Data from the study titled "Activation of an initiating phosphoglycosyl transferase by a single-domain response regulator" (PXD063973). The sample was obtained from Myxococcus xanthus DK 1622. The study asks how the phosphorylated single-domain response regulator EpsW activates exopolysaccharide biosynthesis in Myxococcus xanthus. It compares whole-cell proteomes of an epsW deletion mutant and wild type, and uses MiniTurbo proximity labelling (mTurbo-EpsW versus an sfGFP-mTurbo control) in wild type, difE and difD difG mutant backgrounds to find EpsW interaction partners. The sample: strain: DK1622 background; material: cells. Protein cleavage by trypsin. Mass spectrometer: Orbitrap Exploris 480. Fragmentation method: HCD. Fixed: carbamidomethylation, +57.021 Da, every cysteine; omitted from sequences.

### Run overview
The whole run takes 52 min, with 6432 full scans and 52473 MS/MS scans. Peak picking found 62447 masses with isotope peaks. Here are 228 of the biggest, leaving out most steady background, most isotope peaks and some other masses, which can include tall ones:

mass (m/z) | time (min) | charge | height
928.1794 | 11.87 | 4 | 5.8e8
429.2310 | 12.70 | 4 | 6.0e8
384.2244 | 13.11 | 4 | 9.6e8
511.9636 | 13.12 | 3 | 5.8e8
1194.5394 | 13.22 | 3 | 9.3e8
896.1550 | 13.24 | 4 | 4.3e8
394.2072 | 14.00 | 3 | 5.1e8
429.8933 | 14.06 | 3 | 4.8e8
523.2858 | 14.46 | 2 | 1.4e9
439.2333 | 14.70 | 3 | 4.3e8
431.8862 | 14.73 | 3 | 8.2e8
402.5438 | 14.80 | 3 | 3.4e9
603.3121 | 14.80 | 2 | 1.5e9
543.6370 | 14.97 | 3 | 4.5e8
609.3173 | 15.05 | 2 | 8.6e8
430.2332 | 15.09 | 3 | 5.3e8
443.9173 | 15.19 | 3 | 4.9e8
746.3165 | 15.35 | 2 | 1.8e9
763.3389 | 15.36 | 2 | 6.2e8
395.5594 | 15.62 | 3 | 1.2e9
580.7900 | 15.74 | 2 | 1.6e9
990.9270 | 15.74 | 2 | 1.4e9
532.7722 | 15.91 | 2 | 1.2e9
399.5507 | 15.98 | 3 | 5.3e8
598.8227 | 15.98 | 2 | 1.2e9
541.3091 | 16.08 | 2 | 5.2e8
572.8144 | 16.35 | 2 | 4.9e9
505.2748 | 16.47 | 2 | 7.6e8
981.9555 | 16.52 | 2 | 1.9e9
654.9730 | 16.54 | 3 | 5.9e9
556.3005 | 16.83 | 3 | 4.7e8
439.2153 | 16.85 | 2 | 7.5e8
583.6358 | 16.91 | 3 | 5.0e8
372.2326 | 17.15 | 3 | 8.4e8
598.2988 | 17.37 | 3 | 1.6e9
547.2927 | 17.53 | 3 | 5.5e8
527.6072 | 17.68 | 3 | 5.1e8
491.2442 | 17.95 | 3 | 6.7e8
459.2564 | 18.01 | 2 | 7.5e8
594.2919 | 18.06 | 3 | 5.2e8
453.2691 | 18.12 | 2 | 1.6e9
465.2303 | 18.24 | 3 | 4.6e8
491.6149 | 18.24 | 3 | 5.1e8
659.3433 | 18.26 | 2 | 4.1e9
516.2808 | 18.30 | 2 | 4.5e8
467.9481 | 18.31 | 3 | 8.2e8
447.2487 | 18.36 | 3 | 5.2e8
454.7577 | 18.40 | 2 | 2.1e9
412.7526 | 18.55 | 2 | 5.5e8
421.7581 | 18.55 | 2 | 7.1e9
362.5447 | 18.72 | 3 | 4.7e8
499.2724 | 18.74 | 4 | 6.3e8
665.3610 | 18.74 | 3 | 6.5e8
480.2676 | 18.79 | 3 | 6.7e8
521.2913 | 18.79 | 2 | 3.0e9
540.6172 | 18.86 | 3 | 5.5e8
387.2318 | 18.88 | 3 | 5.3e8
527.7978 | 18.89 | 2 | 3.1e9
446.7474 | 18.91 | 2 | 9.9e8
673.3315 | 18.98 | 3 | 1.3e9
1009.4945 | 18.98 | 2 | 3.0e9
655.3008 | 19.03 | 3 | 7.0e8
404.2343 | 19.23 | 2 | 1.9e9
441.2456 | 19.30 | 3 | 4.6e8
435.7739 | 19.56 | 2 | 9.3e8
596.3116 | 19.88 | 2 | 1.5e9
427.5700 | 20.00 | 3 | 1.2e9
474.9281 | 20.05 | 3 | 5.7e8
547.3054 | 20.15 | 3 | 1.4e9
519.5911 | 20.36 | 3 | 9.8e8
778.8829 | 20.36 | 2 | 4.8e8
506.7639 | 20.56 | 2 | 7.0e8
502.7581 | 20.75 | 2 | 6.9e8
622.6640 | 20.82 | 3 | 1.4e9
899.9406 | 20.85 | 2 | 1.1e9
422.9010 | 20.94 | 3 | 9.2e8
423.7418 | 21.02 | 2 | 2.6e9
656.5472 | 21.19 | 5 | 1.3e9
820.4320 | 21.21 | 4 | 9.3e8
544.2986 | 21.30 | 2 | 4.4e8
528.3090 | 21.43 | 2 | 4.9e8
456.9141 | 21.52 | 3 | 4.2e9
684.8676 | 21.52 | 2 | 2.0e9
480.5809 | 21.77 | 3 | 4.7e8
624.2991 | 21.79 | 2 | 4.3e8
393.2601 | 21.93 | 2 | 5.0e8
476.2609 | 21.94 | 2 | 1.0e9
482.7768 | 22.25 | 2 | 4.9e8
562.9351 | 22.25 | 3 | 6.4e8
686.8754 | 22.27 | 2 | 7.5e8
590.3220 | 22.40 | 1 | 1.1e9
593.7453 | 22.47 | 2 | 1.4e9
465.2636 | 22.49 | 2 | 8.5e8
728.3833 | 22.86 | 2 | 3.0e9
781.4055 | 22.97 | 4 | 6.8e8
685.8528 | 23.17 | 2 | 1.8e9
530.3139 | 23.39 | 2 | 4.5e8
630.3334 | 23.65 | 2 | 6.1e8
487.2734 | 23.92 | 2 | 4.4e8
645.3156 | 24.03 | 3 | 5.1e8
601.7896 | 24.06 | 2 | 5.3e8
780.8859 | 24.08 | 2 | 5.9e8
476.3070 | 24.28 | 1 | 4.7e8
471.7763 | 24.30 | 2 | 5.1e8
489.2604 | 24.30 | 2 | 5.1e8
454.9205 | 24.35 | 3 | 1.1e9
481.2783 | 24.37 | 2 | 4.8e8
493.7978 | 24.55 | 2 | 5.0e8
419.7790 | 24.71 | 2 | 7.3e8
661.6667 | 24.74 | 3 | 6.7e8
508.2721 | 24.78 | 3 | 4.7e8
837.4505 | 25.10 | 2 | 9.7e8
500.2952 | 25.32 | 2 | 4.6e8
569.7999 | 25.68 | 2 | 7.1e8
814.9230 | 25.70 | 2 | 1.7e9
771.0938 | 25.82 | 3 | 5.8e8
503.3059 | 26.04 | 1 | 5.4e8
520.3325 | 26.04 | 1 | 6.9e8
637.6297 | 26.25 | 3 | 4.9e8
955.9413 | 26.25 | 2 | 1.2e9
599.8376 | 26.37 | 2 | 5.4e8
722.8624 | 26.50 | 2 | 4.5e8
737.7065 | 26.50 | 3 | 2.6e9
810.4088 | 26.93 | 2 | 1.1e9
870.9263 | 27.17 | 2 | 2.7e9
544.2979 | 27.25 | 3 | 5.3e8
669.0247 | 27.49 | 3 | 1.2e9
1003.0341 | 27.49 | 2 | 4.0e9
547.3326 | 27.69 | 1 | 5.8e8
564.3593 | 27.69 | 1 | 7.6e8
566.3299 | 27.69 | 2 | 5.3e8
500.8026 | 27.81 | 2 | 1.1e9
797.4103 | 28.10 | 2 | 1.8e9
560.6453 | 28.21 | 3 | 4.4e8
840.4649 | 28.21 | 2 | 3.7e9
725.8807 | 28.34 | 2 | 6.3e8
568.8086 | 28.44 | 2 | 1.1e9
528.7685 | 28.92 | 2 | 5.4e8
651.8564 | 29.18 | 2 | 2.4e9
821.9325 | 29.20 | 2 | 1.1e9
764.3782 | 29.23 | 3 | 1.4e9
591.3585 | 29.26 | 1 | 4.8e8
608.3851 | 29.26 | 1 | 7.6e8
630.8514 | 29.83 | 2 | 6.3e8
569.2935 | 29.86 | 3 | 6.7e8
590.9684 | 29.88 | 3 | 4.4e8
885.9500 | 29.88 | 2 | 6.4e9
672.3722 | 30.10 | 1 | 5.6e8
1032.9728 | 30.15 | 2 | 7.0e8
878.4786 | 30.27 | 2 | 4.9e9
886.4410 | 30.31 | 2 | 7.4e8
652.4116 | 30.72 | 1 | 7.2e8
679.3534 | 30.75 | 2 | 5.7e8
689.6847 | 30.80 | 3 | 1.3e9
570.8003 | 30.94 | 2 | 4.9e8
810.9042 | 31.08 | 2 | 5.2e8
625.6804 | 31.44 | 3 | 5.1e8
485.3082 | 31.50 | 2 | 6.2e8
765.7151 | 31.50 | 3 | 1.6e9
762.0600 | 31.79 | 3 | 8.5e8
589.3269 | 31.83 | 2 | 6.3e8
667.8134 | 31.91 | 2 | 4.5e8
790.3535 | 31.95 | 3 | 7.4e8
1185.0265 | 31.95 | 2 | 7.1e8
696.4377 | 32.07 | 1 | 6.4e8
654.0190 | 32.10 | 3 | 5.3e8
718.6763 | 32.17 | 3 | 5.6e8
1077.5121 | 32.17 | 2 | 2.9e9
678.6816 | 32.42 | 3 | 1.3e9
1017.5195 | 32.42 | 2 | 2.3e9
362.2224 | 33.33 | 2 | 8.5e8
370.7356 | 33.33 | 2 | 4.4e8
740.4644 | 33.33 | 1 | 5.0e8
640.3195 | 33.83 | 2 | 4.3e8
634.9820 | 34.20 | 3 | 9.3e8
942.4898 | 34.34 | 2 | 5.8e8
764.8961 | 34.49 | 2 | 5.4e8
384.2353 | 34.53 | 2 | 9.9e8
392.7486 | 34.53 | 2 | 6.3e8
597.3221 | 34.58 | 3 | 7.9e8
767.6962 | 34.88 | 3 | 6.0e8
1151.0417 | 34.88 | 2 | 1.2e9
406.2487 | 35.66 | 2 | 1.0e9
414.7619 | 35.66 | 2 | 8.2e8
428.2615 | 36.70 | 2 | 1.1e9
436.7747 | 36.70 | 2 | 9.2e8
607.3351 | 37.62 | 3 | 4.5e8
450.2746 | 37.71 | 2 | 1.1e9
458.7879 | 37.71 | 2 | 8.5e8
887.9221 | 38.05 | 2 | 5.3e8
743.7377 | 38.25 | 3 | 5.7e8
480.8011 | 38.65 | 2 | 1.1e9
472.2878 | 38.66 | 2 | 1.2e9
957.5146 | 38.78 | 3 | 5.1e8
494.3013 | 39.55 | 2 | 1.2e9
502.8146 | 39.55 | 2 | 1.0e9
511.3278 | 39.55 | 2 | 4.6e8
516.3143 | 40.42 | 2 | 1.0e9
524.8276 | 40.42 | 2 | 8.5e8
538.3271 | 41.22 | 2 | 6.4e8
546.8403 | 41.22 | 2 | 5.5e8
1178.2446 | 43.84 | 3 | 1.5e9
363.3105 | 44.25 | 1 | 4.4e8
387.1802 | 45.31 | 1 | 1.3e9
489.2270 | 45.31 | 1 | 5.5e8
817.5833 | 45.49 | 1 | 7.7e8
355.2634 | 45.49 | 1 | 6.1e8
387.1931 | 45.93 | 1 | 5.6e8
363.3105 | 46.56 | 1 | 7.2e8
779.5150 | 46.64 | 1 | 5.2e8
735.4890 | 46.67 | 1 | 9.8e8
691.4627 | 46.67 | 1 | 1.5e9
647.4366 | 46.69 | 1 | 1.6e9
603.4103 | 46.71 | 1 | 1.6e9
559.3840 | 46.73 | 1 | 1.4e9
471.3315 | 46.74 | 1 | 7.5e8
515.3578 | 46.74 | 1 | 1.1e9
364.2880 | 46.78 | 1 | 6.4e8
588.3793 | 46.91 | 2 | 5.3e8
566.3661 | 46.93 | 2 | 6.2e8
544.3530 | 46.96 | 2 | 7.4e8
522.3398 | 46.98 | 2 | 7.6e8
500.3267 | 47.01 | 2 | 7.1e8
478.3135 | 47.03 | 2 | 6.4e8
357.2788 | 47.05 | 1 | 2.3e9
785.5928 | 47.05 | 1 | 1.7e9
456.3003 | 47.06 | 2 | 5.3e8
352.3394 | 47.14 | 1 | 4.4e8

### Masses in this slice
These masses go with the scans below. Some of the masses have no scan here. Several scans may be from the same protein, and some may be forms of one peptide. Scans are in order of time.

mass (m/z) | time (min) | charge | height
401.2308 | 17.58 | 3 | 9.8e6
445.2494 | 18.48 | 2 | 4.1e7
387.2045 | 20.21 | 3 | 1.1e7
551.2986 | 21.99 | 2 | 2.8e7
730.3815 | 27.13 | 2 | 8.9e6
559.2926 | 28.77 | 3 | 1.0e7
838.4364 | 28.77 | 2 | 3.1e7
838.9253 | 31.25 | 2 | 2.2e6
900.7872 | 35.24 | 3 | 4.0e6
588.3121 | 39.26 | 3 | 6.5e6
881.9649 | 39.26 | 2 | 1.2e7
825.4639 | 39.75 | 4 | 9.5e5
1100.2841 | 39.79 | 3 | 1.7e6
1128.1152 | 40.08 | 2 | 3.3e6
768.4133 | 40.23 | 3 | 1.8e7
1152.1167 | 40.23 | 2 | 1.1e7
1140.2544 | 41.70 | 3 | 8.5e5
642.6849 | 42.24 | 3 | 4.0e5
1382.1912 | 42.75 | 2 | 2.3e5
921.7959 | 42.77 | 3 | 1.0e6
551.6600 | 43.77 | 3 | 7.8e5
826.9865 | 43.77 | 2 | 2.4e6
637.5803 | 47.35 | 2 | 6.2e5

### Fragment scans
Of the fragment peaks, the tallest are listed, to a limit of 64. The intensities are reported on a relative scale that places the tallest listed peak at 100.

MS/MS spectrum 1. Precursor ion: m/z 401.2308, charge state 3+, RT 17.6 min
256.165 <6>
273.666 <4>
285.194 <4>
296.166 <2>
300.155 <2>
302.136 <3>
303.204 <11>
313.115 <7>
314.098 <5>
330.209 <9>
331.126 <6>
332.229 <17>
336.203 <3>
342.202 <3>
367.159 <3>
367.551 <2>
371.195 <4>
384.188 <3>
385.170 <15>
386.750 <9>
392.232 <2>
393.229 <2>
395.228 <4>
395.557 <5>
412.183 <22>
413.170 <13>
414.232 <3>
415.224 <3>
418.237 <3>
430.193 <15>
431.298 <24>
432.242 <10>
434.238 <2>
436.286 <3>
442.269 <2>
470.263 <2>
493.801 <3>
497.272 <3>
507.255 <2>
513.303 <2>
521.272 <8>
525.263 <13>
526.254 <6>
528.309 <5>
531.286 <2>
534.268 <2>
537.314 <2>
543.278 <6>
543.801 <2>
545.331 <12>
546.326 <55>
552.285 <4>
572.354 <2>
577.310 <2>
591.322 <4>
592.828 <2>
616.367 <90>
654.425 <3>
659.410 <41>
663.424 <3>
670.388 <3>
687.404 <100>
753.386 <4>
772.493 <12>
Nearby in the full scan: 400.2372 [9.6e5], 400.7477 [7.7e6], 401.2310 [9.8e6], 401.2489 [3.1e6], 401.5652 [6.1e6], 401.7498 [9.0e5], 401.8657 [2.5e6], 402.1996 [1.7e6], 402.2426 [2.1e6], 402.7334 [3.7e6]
Top hit: QSDVILDVGKK
Match confidence: confident
Next best: none
Matched peaks: 332.229 (y3); 431.298 (y4); 546.326 (y5); 273.666 (y5(2+)); 659.410 (y6); 330.209 (y6(2+)); 772.493 (y7); 386.750 (y7(2+)); 436.286 (y8(2+)); 493.801 (y9(2+)); 537.314 (y10(2+)); 331.126 (b3); 430.193 (b4); 543.278 (b5); 528.309 (y5-H2O); 313.115 (b3-H2O); 314.098 (b3-NH3); 412.183 (b4-H2O); 413.170 (b4-NH3); 525.263 (b5-H2O); 526.254 (b5-NH3); 753.386 (b7-H2O); 395.228 (parent-H2O(3+)); 395.557 (parent-NH3(3+)); 285.194 (internal-VGK); 302.136 (internal-SDV); 342.202 (internal-ILD)

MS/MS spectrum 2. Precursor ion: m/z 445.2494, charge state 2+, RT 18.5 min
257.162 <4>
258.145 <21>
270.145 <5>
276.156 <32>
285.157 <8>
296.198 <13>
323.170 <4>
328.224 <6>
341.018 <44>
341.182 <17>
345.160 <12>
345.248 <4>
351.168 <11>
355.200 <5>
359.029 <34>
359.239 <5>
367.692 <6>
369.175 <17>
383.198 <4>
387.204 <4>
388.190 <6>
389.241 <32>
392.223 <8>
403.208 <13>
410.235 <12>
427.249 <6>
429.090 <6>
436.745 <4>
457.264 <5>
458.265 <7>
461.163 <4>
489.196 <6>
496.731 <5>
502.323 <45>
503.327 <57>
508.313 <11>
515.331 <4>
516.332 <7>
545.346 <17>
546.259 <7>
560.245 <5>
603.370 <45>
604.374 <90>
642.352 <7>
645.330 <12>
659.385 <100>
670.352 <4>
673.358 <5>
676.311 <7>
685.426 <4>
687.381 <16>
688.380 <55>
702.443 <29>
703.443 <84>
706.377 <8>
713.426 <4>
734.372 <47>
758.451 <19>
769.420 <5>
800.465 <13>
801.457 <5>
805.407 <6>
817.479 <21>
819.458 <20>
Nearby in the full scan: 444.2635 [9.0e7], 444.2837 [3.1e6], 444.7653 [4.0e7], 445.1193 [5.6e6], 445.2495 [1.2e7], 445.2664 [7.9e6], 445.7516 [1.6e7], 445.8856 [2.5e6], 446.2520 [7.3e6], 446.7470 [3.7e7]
Top hit: MVNVSIAR
Match confidence: probable
Next best: none
Matched peaks: 359.239 (y3); 545.346 (y5); 659.385 (y6); 758.451 (y7); 345.160 (b3); 642.352 (y6-NH3)
Probably mixed in: ANVTLLEK, 2+, precursor 444.26. Ions: 276.156 (y2); 285.157 (b3); 389.241 (y3); 502.323 (y4); 603.370 (y5); 702.443 (y6)

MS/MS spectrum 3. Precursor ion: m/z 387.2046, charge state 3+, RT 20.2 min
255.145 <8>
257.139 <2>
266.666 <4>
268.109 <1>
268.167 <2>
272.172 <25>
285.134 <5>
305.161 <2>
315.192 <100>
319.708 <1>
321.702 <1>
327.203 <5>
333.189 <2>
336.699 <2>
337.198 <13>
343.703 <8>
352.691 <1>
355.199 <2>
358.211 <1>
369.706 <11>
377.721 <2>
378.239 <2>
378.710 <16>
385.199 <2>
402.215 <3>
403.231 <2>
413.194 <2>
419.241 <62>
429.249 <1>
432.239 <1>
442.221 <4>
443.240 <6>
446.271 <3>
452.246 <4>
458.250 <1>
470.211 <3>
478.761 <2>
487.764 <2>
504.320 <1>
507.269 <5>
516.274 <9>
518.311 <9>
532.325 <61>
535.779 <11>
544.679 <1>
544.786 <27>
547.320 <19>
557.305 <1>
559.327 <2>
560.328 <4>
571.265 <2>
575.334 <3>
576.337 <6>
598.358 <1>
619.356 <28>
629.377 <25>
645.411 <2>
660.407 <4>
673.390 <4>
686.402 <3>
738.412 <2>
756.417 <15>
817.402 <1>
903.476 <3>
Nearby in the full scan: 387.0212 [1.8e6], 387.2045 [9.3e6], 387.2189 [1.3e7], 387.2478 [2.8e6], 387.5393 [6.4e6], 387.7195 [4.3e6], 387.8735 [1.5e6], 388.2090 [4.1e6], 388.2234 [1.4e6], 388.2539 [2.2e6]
Top hit: AGGAFHTVFPR
Match confidence: confident
Next best: none
Matched peaks: 272.172 (y2); 419.241 (y3); 518.311 (y4); 619.356 (y5); 756.417 (y6); 378.710 (y6(2+)); 903.476 (y7); 452.246 (y7(2+)); 487.764 (y8(2+)); 516.274 (y9(2+)); 544.786 (y10(2+)); 255.145 (y2-NH3); 402.215 (y3-NH3); 738.412 (y6-H2O); 369.706 (y6-H2O(2+)); 443.240 (y7-H2O(2+)); 478.761 (y8-H2O(2+)); 507.269 (y9-H2O(2+)); 535.779 (y10-H2O(2+)); 257.139 (internal-FH-CO); 285.134 (internal-FH); 413.194 (internal-GAFH)

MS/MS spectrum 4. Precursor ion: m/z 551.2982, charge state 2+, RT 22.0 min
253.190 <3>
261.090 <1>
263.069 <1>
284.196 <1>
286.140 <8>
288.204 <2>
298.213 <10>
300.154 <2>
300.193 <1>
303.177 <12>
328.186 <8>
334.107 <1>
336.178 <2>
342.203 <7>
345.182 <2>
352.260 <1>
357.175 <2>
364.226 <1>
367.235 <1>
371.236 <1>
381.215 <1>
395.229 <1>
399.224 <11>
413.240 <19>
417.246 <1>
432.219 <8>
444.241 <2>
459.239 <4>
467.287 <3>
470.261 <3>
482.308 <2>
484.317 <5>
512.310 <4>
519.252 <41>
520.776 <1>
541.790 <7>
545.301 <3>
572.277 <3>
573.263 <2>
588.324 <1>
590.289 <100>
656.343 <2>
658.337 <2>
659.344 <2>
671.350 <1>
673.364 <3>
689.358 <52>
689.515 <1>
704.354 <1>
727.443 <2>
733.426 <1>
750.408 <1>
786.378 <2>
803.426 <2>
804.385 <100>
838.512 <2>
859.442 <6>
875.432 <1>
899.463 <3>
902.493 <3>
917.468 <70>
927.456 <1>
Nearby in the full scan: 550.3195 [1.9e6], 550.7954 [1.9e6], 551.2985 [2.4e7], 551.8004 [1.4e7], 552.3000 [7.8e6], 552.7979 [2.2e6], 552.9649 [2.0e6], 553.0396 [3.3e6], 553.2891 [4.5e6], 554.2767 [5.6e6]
Top hit: ALLDVASEAGR
Match confidence: confident
Next best: none
Matched peaks: 303.177 (y3); 432.219 (y4); 519.252 (y5); 590.289 (y6); 689.358 (y7); 345.182 (y7(2+)); 804.385 (y8); 917.468 (y9); 459.239 (y9(2+)); 298.213 (b3); 413.240 (b4); 512.310 (b5); 572.277 (y6-H2O); 573.263 (y6-NH3); 671.350 (y7-H2O); 336.178 (y7-H2O(2+)); 786.378 (y8-H2O); 899.463 (y9-H2O); 395.229 (b4-H2O); 484.317 (a5); 286.140 (internal-DVA); 328.186 (internal-LDV); 342.203 (internal-LLD); 399.224 (internal-LDVA)

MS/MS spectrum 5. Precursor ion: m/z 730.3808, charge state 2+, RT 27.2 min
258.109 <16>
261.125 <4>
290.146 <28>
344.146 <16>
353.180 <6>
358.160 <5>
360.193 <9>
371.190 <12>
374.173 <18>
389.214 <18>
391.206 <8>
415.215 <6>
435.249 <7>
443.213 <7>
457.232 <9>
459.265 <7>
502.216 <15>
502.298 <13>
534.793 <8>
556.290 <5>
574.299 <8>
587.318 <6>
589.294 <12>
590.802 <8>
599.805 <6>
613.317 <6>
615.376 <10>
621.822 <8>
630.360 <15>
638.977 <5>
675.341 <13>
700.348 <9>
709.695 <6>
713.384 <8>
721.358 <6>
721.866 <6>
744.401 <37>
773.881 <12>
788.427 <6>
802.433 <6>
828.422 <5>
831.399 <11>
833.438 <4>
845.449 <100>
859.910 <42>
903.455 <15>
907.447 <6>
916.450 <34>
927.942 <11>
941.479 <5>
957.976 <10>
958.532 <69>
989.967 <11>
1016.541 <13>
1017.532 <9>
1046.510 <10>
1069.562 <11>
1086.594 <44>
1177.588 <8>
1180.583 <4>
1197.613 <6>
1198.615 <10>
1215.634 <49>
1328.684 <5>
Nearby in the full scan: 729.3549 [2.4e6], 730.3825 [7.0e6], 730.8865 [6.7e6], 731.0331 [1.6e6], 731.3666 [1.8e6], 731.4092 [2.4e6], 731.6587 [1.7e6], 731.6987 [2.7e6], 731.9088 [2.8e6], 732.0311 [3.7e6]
Top hit: MLEQLTNQLVDR
Match confidence: confident
Next best: none
Matched peaks: 290.146 (y2); 389.214 (y3); 502.298 (y4); 630.360 (y5); 744.401 (y6); 845.449 (y7); 958.532 (y8); 1086.594 (y9); 1215.634 (y10); 374.173 (b3); 828.422 (y7-NH3); 1069.562 (y9-NH3); 534.793 (y9-H2O(2+)); 1197.613 (y10-H2O); 1198.615 (y10-NH3); 599.805 (y10-NH3(2+)); 721.866 (parent-NH3(2+)); 258.109 (internal-EQ); 353.180 (internal-LEQ-H2O); 371.190 (internal-LEQ)

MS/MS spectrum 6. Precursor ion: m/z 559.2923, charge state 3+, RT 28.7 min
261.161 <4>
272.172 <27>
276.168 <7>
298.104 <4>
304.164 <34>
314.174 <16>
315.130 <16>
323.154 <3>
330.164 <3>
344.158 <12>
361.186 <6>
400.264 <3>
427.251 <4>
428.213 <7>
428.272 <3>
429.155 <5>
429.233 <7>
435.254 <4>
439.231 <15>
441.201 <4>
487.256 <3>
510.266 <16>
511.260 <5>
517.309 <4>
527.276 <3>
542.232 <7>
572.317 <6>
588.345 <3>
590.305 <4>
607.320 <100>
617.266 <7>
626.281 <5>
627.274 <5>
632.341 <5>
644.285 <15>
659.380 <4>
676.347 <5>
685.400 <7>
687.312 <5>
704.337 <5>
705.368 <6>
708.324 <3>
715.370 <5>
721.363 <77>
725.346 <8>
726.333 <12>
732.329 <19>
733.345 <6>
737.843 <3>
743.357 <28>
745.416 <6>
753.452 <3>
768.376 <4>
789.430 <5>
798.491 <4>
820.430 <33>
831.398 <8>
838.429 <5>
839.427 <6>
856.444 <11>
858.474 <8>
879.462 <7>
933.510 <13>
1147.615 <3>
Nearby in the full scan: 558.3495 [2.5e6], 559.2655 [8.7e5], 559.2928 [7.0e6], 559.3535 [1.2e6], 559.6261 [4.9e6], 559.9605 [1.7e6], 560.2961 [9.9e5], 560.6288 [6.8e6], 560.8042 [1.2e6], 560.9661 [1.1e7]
Top hit: NAELTDVLVNPAYTR
Match confidence: confident
Next best: none
Matched peaks: 276.168 (y2); 439.231 (y3); 510.266 (y4); 607.320 (y5); 304.164 (y5(2+)); 721.363 (y6); 361.186 (y6(2+)); 820.430 (y7); 933.510 (y8); 1147.615 (y10); 315.130 (b3); 428.213 (b4); 644.285 (b6); 743.357 (b7); 856.444 (b8); 704.337 (y6-NH3); 298.104 (b3-NH3); 626.281 (b6-H2O); 725.346 (b7-H2O); 726.333 (b7-NH3); 838.429 (b8-H2O); 839.427 (b8-NH3); 314.174 (internal-AEL); 330.164 (internal-LTD); 429.233 (internal-LTDV)

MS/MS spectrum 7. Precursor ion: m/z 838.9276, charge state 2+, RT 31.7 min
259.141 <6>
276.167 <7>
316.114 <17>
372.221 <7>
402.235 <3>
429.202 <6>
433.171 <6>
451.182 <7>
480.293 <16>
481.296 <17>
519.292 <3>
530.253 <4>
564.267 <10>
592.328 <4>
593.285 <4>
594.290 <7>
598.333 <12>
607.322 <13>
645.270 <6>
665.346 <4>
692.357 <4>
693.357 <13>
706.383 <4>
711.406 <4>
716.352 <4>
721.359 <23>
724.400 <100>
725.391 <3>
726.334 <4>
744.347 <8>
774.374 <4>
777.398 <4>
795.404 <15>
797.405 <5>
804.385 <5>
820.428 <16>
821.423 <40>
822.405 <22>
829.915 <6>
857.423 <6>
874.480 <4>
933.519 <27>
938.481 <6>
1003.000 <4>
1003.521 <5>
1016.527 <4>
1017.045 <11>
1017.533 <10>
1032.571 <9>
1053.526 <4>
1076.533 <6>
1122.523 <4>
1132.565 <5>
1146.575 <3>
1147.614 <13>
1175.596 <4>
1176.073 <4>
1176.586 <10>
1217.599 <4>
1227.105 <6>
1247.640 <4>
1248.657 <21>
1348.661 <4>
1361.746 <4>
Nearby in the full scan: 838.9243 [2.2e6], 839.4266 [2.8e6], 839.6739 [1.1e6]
Against scan 6, the neutral mass is about 0.99 Da heavier. Recurring here: scan 6's y2, y5, y6, y7, y8 and y10. Moved by the same mass: that scan's b3 to 316.114, b4 to 429.202, b6 to 645.270, b7 to 744.347, b8 to 857.423.
Top hit: N(+0.98)AELTDVLVNPAYTR
Match confidence: confident
Next best: none
Matched peaks: 276.167 (y2); 607.322 (y5); 721.359 (y6); 820.428 (y7); 933.519 (y8); 1032.571 (y9); 1147.614 (y10); 1248.657 (y11); 1361.746 (y12); 316.114 (b3); 429.202 (b4); 530.253 (b5); 645.270 (b6); 744.347 (b7); 857.423 (b8); 259.141 (y2-NH3); 726.334 (b7-H2O); 938.481 (b9-H2O); 1053.526 (b10-NH3); 716.352 (a7); 829.915 (parent-H2O(2+))

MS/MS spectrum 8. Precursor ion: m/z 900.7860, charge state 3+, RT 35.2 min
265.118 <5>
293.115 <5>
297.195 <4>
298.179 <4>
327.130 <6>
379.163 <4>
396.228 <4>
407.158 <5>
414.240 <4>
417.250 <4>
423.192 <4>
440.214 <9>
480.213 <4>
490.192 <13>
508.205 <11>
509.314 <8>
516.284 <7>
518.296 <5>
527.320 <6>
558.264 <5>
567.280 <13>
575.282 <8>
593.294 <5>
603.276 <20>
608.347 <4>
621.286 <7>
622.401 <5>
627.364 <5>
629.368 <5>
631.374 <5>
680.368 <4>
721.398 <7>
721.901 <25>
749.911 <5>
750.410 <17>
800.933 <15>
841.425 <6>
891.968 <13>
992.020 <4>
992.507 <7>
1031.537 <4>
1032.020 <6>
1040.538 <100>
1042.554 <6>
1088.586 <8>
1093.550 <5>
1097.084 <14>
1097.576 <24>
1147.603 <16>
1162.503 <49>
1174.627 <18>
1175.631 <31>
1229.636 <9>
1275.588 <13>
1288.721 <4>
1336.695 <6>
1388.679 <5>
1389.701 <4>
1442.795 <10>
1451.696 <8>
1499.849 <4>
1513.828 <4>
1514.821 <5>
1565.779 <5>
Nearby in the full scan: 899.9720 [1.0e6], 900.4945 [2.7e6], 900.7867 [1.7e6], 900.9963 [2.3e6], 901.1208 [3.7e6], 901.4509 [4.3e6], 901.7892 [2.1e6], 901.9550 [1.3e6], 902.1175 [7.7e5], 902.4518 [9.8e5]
Top hit: GGEYTIPSIFAIDDKGNELIGYEAK
Match confidence: probable
Next best: none
Matched peaks: 567.280 (y5); 680.368 (y6); 1093.550 (y10); 1336.695 (y12); 1451.696 (y13); 992.020 (y18(2+)); 1040.538 (y19(2+)); 1097.084 (y20(2+)); 1147.603 (y21(2+)); 407.158 (b4); 508.205 (b5); 621.286 (b6); 1031.537 (y19-H2O(2+)); 1032.020 (y19-NH3(2+)); 490.192 (b5-H2O); 603.276 (b6-H2O); 379.163 (a4); 480.213 (a5); 593.294 (a6); 298.179 (internal-IPS); 516.284 (internal-PSIFA); 629.368 (internal-PSIFAI)
Probably mixed in: ATLGALLPDDLAESMER, 2+, precursor 901.46. Ions: 414.240 (b5); 527.320 (b6); 1162.503 (y10); 1275.588 (y11); 1388.679 (y12)

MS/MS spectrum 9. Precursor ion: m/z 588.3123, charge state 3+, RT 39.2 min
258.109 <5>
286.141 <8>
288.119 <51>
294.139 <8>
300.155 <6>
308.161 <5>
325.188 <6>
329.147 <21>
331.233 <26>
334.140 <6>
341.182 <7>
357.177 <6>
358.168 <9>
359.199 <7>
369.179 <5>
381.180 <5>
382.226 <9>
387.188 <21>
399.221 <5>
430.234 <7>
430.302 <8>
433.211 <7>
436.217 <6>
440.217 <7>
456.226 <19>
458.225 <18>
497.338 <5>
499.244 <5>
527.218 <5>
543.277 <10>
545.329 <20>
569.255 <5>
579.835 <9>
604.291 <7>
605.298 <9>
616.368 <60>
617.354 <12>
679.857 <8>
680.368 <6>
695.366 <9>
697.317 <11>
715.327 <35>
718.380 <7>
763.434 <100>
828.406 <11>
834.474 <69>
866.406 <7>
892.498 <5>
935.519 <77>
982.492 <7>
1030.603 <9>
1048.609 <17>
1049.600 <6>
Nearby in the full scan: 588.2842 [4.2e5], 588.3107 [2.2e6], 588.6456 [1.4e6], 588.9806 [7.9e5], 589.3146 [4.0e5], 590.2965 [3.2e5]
Top hit: TDAVAEQLTAFADVIAK
Match confidence: confident
Next best: none
Matched peaks: 331.233 (y3); 430.302 (y4); 545.329 (y5); 616.368 (y6); 763.434 (y7); 382.226 (y7(2+)); 834.474 (y8); 935.519 (y9); 1048.609 (y10); 288.119 (b3); 387.188 (b4); 458.225 (b5); 715.327 (b7); 828.406 (b8); 1030.603 (y10-H2O); 579.835 (y11-H2O(2+)); 680.368 (y13-NH3(2+)); 369.179 (b4-H2O); 440.217 (b5-H2O); 569.255 (b6-H2O); 697.317 (b7-H2O); 982.492 (b10-H2O); 258.109 (internal-EQ); 286.141 (internal-DAV); 300.155 (internal-VAE); 329.147 (internal-AEQ); 334.140 (internal-FAD); 357.177 (internal-DAVA); 399.221 (internal-ADVI); 433.211 (internal-FADV)

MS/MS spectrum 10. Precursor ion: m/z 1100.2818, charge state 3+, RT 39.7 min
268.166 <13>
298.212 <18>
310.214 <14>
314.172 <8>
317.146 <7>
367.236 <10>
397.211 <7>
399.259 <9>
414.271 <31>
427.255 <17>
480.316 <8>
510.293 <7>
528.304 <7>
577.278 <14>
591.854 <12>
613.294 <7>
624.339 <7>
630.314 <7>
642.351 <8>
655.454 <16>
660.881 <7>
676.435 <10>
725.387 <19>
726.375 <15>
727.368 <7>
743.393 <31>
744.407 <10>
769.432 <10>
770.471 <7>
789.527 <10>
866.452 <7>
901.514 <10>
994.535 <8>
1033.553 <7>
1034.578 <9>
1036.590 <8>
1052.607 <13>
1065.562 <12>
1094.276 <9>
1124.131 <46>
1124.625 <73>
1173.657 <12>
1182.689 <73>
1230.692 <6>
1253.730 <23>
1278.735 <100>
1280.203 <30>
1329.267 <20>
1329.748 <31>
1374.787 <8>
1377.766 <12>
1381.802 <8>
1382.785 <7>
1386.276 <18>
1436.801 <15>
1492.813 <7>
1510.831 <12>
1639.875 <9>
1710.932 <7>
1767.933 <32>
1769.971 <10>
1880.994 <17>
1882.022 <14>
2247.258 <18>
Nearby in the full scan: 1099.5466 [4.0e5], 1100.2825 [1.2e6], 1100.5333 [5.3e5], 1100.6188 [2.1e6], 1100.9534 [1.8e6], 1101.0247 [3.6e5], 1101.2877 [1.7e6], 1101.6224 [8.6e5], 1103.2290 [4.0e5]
Top hit: LALETNTPIVPVAVIGAEEQAPALMDLKPVAK
Match confidence: confident
Next best: none
Matched peaks: 414.271 (y4); 655.454 (y6); 770.471 (y7); 901.514 (y8); 1182.689 (y11); 591.854 (y11(2+)); 1253.730 (y12); 1381.802 (y13); 1510.831 (y14); 1639.875 (y15); 1710.932 (y16); 1767.933 (y17); 1880.994 (y18); 2247.258 (y22); 1124.131 (y22(2+)); 1173.657 (y23(2+)); 1278.735 (y25(2+)); 1329.267 (y26(2+)); 1386.276 (y27(2+)); 1436.801 (y28(2+)); 298.212 (b3); 427.255 (b4); 528.304 (b5); 642.351 (b6); 743.393 (b7); 1052.607 (b10); 1492.813 (y14-H2O); 1377.766 (y27-NH3(2+)); 510.293 (b5-H2O); 624.339 (b6-H2O); 725.387 (b7-H2O); 726.375 (b7-NH3); 1034.578 (b10-H2O); 1230.692 (b12-H2O); 399.259 (a4); 1094.276 (parent-H2O(3+)); 268.166 (internal-PVA); 310.214 (internal-PIV); 314.172 (internal-ALE); 317.146 (internal-TNT); 367.236 (internal-VPVA); 480.316 (internal-PVAVI); 1124.625 (y22(2+)+i)

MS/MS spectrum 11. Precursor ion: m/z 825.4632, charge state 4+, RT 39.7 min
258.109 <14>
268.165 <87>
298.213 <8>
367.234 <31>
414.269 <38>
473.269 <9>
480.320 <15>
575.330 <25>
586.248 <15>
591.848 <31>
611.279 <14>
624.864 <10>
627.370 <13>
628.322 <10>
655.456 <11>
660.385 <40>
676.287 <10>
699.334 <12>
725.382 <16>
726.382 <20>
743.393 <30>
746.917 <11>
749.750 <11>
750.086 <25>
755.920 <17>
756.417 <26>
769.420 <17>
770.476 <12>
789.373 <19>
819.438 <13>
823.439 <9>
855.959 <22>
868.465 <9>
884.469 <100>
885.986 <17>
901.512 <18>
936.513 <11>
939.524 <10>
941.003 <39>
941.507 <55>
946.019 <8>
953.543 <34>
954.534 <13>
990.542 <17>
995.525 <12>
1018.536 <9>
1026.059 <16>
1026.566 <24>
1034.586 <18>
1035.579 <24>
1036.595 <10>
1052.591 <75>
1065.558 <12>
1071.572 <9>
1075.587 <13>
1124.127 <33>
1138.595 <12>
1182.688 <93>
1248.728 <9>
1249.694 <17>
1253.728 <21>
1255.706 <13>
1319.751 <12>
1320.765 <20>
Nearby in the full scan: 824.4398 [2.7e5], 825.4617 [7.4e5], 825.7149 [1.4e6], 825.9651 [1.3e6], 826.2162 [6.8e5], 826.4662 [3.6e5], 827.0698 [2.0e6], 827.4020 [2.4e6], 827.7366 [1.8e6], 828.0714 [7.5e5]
Same neutral mass as scan 10, at another charge and at about the same time. The peaks in common include that scan's y4, y6, y7, y8, y11, y11(2+), y12 and y22(2+).
Top hit: LALETNTPIVPVAVIGAEEQAPALMDLKPVAK
Match confidence: confident
Next best: none
Matched peaks: 414.269 (y4); 655.456 (y6); 770.476 (y7); 901.512 (y8); 1182.688 (y11); 591.848 (y11(2+)); 1253.728 (y12); 627.370 (y12(2+)); 755.920 (y14(2+)); 855.959 (y16(2+)); 884.469 (y17(2+)); 941.003 (y18(2+)); 990.542 (y19(2+)); 1026.059 (y20(2+)); 1075.587 (y21(2+)); 1124.127 (y22(2+)); 749.750 (y22(3+)); 298.213 (b3); 743.393 (b7); 953.543 (b9); 1052.591 (b10); 1248.728 (b12); 1319.751 (b13); 746.917 (y14-H2O(2+)); 725.382 (b7-H2O); 936.513 (b9-NH3); 1034.586 (b10-H2O); 1035.579 (b10-NH3); 258.109 (internal-EQ); 268.165 (internal-PVA); 367.234 (internal-VPVA); 480.320 (internal-PVAVI); 750.086 (y22(3+)+i); 756.417 (y14(2+)+i); 941.507 (y18(2+)+i); 1026.566 (y20(2+)+i)

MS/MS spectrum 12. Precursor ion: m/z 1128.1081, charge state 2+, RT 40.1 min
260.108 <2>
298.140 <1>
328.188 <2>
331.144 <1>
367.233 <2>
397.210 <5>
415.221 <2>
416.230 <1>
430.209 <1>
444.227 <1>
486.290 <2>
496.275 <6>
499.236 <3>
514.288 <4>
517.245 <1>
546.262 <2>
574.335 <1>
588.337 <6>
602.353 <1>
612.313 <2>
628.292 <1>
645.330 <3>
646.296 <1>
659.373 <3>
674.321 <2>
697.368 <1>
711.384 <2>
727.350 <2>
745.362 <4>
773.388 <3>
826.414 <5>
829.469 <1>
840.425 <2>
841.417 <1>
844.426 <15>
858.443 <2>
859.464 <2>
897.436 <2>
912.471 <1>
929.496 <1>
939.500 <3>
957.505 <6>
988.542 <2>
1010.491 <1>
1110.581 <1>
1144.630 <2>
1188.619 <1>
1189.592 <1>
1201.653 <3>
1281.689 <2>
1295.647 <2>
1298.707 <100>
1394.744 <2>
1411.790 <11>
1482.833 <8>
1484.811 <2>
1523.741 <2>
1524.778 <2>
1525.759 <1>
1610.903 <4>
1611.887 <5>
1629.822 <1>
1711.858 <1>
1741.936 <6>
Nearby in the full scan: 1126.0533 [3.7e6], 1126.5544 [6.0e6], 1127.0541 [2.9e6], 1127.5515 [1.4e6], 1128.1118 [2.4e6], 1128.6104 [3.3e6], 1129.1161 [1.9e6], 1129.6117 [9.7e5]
Top hit: VVESVMQAIPGGVEATLANTLR
Match confidence: confident
Next best: none
Matched peaks: 574.335 (y5); 988.542 (y9); 1144.630 (y11); 1201.653 (y12); 1298.707 (y13); 1411.790 (y14); 1482.833 (y15); 1610.903 (y16); 1741.936 (y17); 328.188 (b3); 415.221 (b4); 514.288 (b5); 645.330 (b6); 773.388 (b7); 844.426 (b8); 957.505 (b9); 1281.689 (y13-NH3); 397.210 (b4-H2O); 496.275 (b5-H2O); 826.414 (b8-H2O); 939.500 (b9-H2O); 486.290 (a5); 260.108 (internal-MQ); 331.144 (internal-MQA); 444.227 (internal-MQAI)

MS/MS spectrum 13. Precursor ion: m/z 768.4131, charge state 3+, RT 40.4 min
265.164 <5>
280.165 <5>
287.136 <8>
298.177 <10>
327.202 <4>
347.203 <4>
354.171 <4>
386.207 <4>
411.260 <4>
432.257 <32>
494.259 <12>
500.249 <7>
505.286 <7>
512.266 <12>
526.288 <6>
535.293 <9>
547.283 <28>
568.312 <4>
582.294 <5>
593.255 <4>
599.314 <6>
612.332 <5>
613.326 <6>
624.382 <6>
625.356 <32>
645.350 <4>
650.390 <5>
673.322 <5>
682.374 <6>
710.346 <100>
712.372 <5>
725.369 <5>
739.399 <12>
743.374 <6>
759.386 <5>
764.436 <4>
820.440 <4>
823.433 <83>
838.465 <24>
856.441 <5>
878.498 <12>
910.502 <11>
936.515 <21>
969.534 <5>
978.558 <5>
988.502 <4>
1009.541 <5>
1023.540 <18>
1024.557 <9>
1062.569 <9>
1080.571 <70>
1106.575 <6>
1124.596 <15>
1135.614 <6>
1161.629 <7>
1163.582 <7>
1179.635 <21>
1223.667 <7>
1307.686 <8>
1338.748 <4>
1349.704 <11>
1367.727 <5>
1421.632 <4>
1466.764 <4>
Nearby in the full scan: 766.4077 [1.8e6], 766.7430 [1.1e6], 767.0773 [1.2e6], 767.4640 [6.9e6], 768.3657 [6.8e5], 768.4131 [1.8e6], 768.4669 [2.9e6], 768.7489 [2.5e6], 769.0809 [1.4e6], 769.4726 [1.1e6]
Top hit: VDPSLLGGVSAQVGSILYDGSIR
Match confidence: confident
Next best: none
Matched peaks: 432.257 (y4); 547.283 (y5); 710.346 (y6); 823.433 (y7); 936.515 (y8); 1023.540 (y9); 1080.571 (y10); 1179.635 (y11); 1307.686 (y12); 512.266 (b5); 625.356 (b6); 682.374 (b7); 739.399 (b8); 838.465 (b9); 1124.596 (b12); 1223.667 (b13); 1367.727 (b15); 1062.569 (y10-H2O); 1161.629 (y11-H2O); 645.350 (y12-H2O(2+)); 494.259 (b5-H2O); 1106.575 (b12-H2O); 1349.704 (b15-H2O); 280.165 (internal-PSL-H2O); 287.136 (internal-SAQ); 298.177 (internal-PSL); 327.202 (internal-LGGV); 411.260 (internal-PSLL)

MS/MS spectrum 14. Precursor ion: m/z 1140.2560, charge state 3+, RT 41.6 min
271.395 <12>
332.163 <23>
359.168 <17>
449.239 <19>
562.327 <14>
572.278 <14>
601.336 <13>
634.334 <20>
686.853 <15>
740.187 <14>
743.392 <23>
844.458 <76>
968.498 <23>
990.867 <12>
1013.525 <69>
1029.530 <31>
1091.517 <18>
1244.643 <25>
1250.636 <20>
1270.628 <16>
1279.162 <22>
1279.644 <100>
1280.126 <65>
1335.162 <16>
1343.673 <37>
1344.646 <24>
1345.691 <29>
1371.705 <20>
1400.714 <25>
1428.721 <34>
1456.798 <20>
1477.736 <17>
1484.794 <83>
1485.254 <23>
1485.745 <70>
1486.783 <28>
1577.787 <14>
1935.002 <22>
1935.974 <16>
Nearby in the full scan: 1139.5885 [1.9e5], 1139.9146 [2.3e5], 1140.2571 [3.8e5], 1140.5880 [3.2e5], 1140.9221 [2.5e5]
Top hit: IDLSAREEVPFNIPFITMTSQGQPLNIEMK
Match confidence: probable
Next best: none
Matched peaks: 634.334 (y5); 844.458 (y7); 1029.530 (y9); 1244.643 (y11); 1345.691 (y12); 1577.787 (y14); 1935.002 (y17); 1013.525 (b9); 1371.705 (b12); 1484.794 (b13); 1486.783 (y26-H2O(2+)); 1279.162 (b23-H2O(2+)); 1279.644 (b23-NH3(2+)); 1456.798 (a13)

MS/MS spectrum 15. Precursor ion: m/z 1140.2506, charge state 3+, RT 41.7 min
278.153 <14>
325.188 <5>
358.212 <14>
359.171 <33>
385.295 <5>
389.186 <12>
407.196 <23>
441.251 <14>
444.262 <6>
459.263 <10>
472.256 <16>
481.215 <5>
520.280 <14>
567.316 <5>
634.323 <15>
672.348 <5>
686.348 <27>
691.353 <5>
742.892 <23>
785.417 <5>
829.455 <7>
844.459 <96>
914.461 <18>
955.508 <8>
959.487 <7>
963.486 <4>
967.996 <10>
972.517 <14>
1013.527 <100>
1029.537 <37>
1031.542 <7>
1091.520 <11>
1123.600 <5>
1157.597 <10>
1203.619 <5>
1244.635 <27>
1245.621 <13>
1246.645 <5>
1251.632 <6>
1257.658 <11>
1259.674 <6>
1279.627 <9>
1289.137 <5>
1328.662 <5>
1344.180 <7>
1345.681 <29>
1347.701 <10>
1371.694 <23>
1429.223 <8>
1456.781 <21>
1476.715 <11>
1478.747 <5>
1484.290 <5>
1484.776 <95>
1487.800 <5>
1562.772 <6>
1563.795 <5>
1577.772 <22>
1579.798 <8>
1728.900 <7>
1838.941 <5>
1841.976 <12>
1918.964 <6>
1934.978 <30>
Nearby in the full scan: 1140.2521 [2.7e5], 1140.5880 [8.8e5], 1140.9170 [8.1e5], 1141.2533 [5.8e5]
Same precursor as scan 14 and at about the same time. Recurring here: scan 14's b13, y5, y7, y9, y11, y12, y14 and y17.
Top hit: IDLSAREEVPFNIPFITMTSQGQPLNIEMK
Match confidence: confident
Next best: none
Matched peaks: 278.153 (y2); 407.196 (y3); 520.280 (y4); 634.323 (y5); 844.459 (y7); 972.517 (y8); 1029.537 (y9); 1157.597 (y10); 1244.635 (y11); 1345.681 (y12); 1476.715 (y13); 1577.772 (y14); 1934.978 (y17); 967.996 (y17(2+)); 1203.619 (y21(2+)); 785.417 (b7); 914.461 (b8); 1013.527 (b9); 1257.658 (b11); 1371.694 (b12); 686.348 (b12(2+)); 1484.776 (b13); 742.892 (b13(2+)); 1728.900 (b15); 1841.976 (b16); 389.186 (y3-H2O); 1328.662 (y12-NH3); 959.487 (y17-NH3(2+)); 1279.627 (b23-NH3(2+)); 1562.772 (b28-NH3(2+)); 1456.781 (a13); 325.188 (internal-NIP); 358.212 (internal-IPF); 359.171 (internal-PFN); 459.263 (internal-PFIT); 472.256 (internal-PFNI); 567.316 (internal-PLNIE); 691.353 (internal-PFITMT)

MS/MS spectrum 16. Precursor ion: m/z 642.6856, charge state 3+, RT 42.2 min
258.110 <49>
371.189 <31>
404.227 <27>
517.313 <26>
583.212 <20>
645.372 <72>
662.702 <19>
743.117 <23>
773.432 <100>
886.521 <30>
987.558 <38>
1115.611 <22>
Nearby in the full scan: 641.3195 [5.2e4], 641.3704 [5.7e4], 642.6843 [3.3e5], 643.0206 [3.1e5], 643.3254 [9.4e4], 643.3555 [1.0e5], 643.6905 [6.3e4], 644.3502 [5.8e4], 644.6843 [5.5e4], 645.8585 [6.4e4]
Top hit: ADALAQLQQTLQQLTQR
Match confidence: confident
Next best: none
Matched peaks: 404.227 (y3); 517.313 (y4); 645.372 (y5); 773.432 (y6); 886.521 (y7); 987.558 (y8); 1115.611 (y9); 258.110 (b3); 371.189 (b4)

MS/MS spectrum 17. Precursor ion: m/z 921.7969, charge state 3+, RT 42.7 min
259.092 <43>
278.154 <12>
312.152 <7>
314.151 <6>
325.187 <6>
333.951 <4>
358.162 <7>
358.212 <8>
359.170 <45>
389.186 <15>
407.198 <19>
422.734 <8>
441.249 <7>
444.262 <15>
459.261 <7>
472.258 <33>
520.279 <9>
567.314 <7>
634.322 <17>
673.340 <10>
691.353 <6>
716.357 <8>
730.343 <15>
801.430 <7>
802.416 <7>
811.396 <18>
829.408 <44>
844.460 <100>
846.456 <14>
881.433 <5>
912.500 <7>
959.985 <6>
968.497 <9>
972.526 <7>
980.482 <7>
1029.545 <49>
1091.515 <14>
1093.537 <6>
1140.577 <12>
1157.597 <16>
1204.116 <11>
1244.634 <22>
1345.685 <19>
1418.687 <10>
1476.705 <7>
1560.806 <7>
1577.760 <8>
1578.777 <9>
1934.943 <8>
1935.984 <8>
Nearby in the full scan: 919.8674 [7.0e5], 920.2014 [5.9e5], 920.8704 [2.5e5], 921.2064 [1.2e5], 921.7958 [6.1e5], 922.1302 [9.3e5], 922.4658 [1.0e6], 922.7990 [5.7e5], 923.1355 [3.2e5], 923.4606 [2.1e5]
Against scan 15, the neutral mass is about 655.36 Da lighter. Recurring here: that scan's y8, y9, y10, y11, y12, y13, y14 and y17. Moved by the same mass: scan 15's b8 to 259.092 (b2 here), b9 to 358.162 (b3 here), b13 to 829.408 (b7 here).
Top hit: EEVPFNIPFITMTSQGQPLNIEMK
Match confidence: confident
Next best: none
Matched peaks: 278.154 (y2); 407.198 (y3); 520.279 (y4); 634.322 (y5); 844.460 (y7); 422.734 (y7(2+)); 972.526 (y8); 1029.545 (y9); 1157.597 (y10); 1244.634 (y11); 1345.685 (y12); 673.340 (y12(2+)); 1476.705 (y13); 1577.760 (y14); 1934.943 (y17); 259.092 (b2); 358.162 (b3); 829.408 (b7); 1418.687 (b12); 389.186 (y3-H2O); 1140.577 (y10-NH3); 730.343 (y13-NH3(2+)); 811.396 (b7-H2O); 325.187 (internal-NIP); 358.212 (internal-IPF); 359.170 (internal-PFN); 459.261 (internal-PFIT); 472.258 (internal-PFNI); 567.314 (internal-PLNIE)

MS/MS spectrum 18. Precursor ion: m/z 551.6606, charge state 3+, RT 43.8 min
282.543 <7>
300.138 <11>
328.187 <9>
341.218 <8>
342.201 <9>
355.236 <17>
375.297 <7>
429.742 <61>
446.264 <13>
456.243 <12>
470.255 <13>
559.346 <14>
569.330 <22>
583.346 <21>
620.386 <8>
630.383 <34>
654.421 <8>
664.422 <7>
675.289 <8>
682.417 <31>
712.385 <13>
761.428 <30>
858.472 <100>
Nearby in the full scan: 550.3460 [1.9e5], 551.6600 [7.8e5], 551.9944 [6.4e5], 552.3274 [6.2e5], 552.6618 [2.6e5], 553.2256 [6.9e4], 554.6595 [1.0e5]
Top hit: IQLLDVIPMAIGLEK
Match confidence: confident
Next best: none
Matched peaks: 446.264 (y4); 559.346 (y5); 630.383 (y6); 761.428 (y7); 858.472 (y8); 429.742 (y8(2+)); 355.236 (b3); 583.346 (b5); 682.417 (b6); 654.421 (a6); 300.138 (internal-PMA); 328.187 (internal-LDV); 342.201 (internal-LLD)

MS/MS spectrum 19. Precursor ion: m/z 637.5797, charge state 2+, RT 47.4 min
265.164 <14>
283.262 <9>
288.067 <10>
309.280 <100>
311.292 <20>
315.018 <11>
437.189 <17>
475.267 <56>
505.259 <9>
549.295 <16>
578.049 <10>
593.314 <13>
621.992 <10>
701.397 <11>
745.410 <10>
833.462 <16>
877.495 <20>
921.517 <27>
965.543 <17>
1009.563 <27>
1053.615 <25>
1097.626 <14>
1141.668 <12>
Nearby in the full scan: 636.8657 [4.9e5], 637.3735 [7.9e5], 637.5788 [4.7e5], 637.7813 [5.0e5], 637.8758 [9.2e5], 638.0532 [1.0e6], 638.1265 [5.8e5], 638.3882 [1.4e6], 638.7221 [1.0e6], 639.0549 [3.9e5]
Top hit: none found

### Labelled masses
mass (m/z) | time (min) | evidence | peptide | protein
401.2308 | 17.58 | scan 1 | QSDVILDVGKK | Hsp70 family protein (A0A4Y6CB48)
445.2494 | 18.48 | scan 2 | MVNVSIAR | atpH
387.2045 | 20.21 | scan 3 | AGGAFHTVFPR | Hsp70 family protein (A0A4Y6CB48)
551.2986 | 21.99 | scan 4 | ALLDVASEAGR | atpH
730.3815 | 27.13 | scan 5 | MLEQLTNQLVDR | Hsp70 family protein (A0A4Y6CB48)
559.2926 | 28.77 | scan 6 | NAELTDVLVNPAYTR | atpH
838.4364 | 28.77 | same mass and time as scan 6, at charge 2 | NAELTDVLVNPAYTR | atpH
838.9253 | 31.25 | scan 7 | N(+0.98)AELTDVLVNPAYTR | atpH
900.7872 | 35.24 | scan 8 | GGEYTIPSIFAIDDKGNELIGYEAK | Hsp70 family protein (A0A4Y6CB48)
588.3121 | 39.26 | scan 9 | TDAVAEQLTAFADVIAK | atpH
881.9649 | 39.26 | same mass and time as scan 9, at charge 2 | TDAVAEQLTAFADVIAK | atpH
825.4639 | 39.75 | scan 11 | LALETNTPIVPVAVIGAEEQAPALMDLKPVAK | Acyltransferase domain protein (Q1DAY9)
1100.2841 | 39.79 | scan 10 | LALETNTPIVPVAVIGAEEQAPALMDLKPVAK | Acyltransferase domain protein (Q1DAY9)
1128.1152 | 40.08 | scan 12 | VVESVMQAIPGGVEATLANTLR | atpH
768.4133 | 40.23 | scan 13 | VDPSLLGGVSAQVGSILYDGSIR | atpH
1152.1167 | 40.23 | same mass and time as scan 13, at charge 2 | VDPSLLGGVSAQVGSILYDGSIR | atpH
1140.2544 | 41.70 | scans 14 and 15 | IDLSAREEVPFNIPFITMTSQGQPLNIEMK | Hsp70 family protein (A0A4Y6CB48)
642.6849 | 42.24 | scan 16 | ADALAQLQQTLQQLTQR | atpH
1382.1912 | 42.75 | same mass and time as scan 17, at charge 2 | EEVPFNIPFITMTSQGQPLNIEMK | Hsp70 family protein (A0A4Y6CB48)
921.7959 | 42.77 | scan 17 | EEVPFNIPFITMTSQGQPLNIEMK | Hsp70 family protein (A0A4Y6CB48)
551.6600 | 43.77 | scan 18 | IQLLDVIPMAIGLEK | Hsp70 family protein (A0A4Y6CB48)
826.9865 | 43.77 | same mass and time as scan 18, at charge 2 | IQLLDVIPMAIGLEK | Hsp70 family protein (A0A4Y6CB48)
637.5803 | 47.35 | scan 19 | unknown | -

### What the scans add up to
- Scans 1, 3, 5, 8, 14, 15, 17 and 18: 7 peptides of Hsp70 family protein (HNV28_31390, A0A4Y6CB48). These scans cover residues 34-58, 101-111, 269-298, 303-314 and 389-414 of its 506 residues.
- Scans 2, 4, 6, 7, 9, 12, 13 and 16: 7 peptides of ATP synthase subunit delta (atpH, Q1CWT4). These scans cover residues 1-8, 13-55, 61-82, 123-139 and 147-169 of its 182 residues.